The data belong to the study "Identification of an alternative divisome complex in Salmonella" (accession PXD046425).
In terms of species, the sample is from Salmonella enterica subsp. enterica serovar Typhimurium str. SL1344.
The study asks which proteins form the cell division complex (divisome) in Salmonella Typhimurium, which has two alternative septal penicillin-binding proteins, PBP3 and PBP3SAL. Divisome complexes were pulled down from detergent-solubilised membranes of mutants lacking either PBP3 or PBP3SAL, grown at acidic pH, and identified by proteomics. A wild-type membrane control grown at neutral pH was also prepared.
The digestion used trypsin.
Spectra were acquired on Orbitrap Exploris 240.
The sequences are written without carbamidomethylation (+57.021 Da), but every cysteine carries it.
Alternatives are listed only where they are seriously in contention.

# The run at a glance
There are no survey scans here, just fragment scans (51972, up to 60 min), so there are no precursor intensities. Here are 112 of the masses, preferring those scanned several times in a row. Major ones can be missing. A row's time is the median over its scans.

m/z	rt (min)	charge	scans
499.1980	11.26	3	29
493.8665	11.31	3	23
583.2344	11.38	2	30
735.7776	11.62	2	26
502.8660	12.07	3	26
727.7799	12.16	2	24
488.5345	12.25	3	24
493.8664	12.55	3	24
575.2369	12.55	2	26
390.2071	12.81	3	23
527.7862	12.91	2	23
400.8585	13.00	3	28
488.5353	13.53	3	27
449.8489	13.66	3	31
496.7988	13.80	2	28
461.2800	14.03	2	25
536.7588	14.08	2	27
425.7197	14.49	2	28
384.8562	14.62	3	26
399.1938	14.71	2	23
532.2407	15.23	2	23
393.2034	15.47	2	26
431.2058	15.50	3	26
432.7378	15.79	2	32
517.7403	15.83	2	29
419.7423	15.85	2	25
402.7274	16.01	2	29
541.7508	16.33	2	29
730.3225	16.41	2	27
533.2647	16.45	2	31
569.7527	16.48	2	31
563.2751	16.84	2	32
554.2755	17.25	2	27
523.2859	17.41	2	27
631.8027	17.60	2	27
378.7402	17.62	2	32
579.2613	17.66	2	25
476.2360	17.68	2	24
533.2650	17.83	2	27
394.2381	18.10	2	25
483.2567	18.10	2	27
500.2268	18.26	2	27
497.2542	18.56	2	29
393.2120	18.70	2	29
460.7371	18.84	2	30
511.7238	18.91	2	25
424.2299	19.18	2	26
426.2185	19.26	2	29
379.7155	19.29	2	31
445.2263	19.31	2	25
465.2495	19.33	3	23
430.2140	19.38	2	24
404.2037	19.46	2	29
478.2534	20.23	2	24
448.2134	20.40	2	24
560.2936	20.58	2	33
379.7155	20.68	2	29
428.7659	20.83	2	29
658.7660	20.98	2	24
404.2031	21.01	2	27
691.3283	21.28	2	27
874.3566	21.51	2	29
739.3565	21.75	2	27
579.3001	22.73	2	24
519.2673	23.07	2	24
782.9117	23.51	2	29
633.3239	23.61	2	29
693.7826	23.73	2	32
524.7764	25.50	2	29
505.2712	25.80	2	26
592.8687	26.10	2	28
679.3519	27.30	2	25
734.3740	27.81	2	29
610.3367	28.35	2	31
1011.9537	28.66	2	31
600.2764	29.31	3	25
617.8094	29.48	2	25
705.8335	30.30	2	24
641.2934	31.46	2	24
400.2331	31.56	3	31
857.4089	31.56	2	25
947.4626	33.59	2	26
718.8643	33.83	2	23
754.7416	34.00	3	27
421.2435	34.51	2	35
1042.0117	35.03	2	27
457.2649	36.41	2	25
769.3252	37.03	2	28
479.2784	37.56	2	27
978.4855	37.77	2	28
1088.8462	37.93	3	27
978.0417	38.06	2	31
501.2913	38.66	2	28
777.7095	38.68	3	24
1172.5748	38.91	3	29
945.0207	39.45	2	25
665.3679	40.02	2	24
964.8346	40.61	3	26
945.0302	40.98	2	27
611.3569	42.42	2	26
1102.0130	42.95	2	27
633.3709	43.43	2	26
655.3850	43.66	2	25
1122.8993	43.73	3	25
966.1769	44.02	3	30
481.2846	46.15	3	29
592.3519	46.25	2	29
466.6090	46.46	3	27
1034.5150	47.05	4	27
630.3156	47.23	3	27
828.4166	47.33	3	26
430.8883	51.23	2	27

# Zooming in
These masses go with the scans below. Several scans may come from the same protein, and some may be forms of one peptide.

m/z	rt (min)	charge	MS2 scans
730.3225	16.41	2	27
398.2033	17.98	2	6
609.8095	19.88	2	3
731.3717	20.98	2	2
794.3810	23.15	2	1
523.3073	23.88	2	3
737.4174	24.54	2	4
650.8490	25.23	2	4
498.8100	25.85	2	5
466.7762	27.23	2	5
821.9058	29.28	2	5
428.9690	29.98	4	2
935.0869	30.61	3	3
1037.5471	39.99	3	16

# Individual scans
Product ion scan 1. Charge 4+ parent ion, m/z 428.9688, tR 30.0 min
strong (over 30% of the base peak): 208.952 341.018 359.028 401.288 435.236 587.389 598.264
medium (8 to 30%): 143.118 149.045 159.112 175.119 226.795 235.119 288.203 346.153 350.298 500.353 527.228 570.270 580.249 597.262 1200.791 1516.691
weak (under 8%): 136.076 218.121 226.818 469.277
Likeliest peptide: not identified
A peptide near this m/z would explain some peaks: HPEYAVSVLLR [z=3] - y1 175.119, b2 235.119, y2 288.203, y3 401.288, y4 500.353, b4 527.228, y5 587.389, b5 598.264

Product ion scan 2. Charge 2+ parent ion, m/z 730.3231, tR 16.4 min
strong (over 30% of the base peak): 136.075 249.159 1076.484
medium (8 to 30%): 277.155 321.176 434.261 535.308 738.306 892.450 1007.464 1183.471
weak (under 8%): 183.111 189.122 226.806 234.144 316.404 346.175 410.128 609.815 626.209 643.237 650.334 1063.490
Likeliest peptide: no reliable match

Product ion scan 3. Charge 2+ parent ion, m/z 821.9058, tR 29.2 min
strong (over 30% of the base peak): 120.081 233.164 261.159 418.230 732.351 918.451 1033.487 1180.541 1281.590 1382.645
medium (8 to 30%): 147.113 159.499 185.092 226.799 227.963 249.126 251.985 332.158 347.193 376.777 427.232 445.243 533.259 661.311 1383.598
Likeliest peptide: IFTTFDSVAQDAAEK
Estimated confidence: 99%
Source protein: Penicillin-binding protein 1B (G1W99_05100, A0A719E4E9)
What each peak is:
immonium F 120.081
y1 147.113
a2 233.164
b2 261.159
y3 347.193
y4 418.230
b4-H2O 445.243
y5 533.259
y6 661.311
y7 732.351
y9 918.451
y10 1033.487
y11 1180.541
y12 1281.590
y13 1382.645

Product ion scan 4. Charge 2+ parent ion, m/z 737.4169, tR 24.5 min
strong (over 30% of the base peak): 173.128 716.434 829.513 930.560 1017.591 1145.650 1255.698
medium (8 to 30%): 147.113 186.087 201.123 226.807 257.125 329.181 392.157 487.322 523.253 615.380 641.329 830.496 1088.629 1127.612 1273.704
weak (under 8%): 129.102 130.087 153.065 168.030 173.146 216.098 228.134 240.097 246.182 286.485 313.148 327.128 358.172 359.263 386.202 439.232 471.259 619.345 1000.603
Likeliest peptide: TVQGASTLTQQLVK
Estimated confidence: 99%
Source protein: Penicillin-binding protein 1B (G1W99_05100, A0A719E4E9)
What each peak is:
y1-H2O 129.102
y1-NH3 130.087
y1 147.113
a2 173.128
int(QG) 186.087
b2 201.123
int(GAS) 216.098
int(VQ) 228.134
y2 246.182
int(QQ) 257.125
b3 329.181
int(TQQ) 358.172
y3 359.263
b4 386.202
b5-H2O 439.232
y4 487.322
y5 615.380
y6 716.434
y7 829.513
y8 930.560
y9 1017.591
y10 1088.629
y11 1145.650
y12-H2O 1255.698
y12 1273.704

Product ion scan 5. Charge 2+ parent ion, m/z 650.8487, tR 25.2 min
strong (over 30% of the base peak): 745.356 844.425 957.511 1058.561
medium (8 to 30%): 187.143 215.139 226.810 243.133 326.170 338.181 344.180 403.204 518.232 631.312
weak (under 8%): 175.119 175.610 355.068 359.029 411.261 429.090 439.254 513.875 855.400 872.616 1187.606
Likeliest peptide: LETIVNLDNNR
Estimated confidence: 99%
Source protein: Penicillin-binding protein 1B (G1W99_05100, A0A719E4E9)
What each peak is:
y1 175.119
a2 215.139
b2 243.133
b3-H2O 326.170
b3 344.180
y3 403.204
b4-H2O 439.254
y4 518.232
y5 631.312
y6 745.356
y7 844.425
y8 957.511
y9 1058.561
y10 1187.606

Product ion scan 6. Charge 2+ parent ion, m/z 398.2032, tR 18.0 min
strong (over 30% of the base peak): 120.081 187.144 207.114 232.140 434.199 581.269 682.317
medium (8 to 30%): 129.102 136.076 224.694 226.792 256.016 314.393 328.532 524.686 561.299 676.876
Likeliest peptide: LTFSDGR
Estimated confidence: 98%
Source protein: Penicillin-binding protein 1B (G1W99_05100, A0A719E4E9)
What each peak is:
immonium F 120.081
a2 187.144
y2 232.140
y4 434.199
y5 581.269
y6 682.317

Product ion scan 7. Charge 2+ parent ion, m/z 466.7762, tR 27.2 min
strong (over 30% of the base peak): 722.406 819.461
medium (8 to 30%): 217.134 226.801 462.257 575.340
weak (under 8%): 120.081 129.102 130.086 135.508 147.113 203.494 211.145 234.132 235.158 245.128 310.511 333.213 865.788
Likeliest peptide: IPFIESVK
Estimated confidence: 99%
Source protein: Protein HflC (hflC, A0A0H3NVV1)
What each peak is:
immonium F 120.081
y1-H2O 129.102
y1-NH3 130.086
y1 147.113
b2 211.145
int(PF-CO) 217.134
int(PF) 245.128
y3 333.213
y4 462.257
y5 575.340
y6 722.406
y7 819.461

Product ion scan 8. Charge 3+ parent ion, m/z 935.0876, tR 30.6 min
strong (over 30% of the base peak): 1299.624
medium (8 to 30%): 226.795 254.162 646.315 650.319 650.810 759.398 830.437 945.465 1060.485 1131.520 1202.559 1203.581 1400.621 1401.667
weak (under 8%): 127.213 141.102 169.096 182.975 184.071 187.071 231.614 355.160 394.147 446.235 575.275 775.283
Likeliest peptide: DALNSGSAGTDDEVATPAADDAIAEAAER
Estimated confidence: 90%
Source protein: Protein HflC (hflC, A0A0H3NVV1)
What each peak is:
int(PA-CO) 141.102
int(PA) 169.096
b2 187.071
int(PAAD) 355.160
y4 446.235
y5 575.275
y6 646.315
y13^2 650.319
y7 759.398
y8 830.437
y9 945.465
y10 1060.485
y11 1131.520
y12 1202.559
y13 1299.624

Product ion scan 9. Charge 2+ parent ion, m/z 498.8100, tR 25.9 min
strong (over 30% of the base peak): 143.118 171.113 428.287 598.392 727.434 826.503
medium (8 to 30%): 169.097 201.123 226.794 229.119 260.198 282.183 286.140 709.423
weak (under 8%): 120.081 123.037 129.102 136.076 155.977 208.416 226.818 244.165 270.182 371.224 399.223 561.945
Likeliest peptide: AVVEGIPALK
Estimated confidence: 99%
Source protein: Penicillin-binding protein 1B (G1W99_05100, A0A719E4E9)
What each peak is:
y1-H2O 129.102
a2 143.118
int(PA) 169.097
b2 171.113
int(VE-CO) 201.123
int(VE) 229.119
y2 260.198
b3 270.182
int(IPA) 282.183
int(VEG) 286.140
b4 399.223
y4 428.287
y6 598.392
y7-H2O 709.423
y7 727.434
y8 826.503

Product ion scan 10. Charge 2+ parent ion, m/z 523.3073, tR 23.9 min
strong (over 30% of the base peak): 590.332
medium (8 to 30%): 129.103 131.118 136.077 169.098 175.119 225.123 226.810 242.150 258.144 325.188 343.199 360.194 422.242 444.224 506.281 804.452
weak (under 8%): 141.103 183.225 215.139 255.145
Likeliest peptide: LQTIPAFQK
Estimated confidence: 95%
Source protein: Non-specific acid phosphatase (phoN, P26976)
What each peak is:
y1-H2O 129.103
int(PA-CO) 141.103
int(PA) 169.098
int(TI) 215.139
b2-NH3 225.123
b2 242.150
y2-NH3 258.144
b3-H2O 325.188
b3 343.199
y3 422.242
int(PAFQ) 444.224
y5 590.332
y7 804.452

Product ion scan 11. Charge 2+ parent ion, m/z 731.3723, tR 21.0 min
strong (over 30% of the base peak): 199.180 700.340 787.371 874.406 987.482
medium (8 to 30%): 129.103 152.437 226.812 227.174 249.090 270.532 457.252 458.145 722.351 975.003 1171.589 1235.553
Likeliest peptide: LITM(+15.99)LSSPNGEQR
Estimated confidence: 90%
Source protein: Penicillin-binding protein 1B (G1W99_05100, A0A719E4E9)
What each peak is:
a2 199.180
b2 227.174
int(TM(+15.99)) 249.090
b4-H2O 457.252
y6 700.340
y7 787.371
y8 874.406
y9 987.482
y11 1235.553

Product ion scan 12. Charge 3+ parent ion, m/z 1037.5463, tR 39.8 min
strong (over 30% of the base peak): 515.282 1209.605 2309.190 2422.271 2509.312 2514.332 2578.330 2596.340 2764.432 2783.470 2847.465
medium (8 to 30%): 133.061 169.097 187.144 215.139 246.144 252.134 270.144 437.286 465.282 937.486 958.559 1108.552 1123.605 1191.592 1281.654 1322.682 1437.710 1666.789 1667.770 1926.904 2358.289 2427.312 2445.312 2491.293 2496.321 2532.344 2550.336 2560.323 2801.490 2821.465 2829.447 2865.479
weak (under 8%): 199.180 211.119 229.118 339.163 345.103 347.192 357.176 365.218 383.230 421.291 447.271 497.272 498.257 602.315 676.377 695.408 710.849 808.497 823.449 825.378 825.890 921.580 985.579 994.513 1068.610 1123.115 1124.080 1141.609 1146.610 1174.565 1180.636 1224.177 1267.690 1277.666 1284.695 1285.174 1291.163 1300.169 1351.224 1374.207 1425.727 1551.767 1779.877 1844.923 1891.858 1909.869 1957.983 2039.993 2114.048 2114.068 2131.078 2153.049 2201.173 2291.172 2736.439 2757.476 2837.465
Likeliest peptide: unknown

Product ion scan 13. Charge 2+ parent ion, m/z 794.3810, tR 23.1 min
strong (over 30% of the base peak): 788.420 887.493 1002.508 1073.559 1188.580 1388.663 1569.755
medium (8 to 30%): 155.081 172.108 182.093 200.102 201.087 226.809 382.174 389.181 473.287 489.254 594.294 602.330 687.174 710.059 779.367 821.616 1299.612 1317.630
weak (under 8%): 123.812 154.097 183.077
Likeliest peptide: QAAEDADVSVENIAR
Estimated confidence: 99%
Source protein: Non-specific acid phosphatase (phoN, P26976)
What each peak is:
a2 172.108
b2-H2O 182.093
b2-NH3 183.077
b2 200.102
int(AE) 201.087
b4-H2O 382.174
y4 473.287
y5 602.330
y7 788.420
y8 887.493
y9 1002.508
y10 1073.559
y11 1188.580
y12-H2O 1299.612
y12 1317.630
y13 1388.663

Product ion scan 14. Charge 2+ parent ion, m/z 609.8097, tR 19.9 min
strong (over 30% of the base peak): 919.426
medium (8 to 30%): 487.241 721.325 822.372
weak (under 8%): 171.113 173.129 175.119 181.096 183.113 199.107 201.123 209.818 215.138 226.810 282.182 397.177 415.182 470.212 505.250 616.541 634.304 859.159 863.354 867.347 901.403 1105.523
Likeliest peptide: unknown

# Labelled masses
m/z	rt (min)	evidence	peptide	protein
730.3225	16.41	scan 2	not assigned	-
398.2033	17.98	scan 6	LTFSDGR	Penicillin-binding protein 1B (A0A719E4E9)
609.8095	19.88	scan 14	not assigned	-
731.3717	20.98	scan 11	LITM(+15.99)LSSPNGEQR	Penicillin-binding protein 1B (A0A719E4E9)
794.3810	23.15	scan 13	QAAEDADVSVENIAR	phoN
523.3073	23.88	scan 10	LQTIPAFQK	phoN
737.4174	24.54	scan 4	TVQGASTLTQQLVK	Penicillin-binding protein 1B (A0A719E4E9)
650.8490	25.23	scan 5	LETIVNLDNNR	Penicillin-binding protein 1B (A0A719E4E9)
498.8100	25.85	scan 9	AVVEGIPALK	Penicillin-binding protein 1B (A0A719E4E9)
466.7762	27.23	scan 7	IPFIESVK	hflC
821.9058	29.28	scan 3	IFTTFDSVAQDAAEK	Penicillin-binding protein 1B (A0A719E4E9)
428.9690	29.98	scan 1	not assigned	-
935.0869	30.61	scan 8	DALNSGSAGTDDEVATPAADDAIAEAAER	hflC
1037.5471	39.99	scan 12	not assigned	-

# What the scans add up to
- Scans 3, 4, 5, 6, 9 and 11: 6 peptides of Penicillin-binding protein 1B (G1W99_05100, A0A719E4E9). These scans cover residues 168-185, 196-208, 256-269 and 433-457 of its 840 residues.
- Scans 7 and 8: 2 peptides of Protein HflC (hflC, A0A0H3NVV1). These scans cover residues 56-63 and 153-181 of its 334 residues.
- Scans 10 and 13: 2 peptides of Non-specific acid phosphatase (phoN, P26976). These scans cover residues 71-85 and 216-224 of its 250 residues.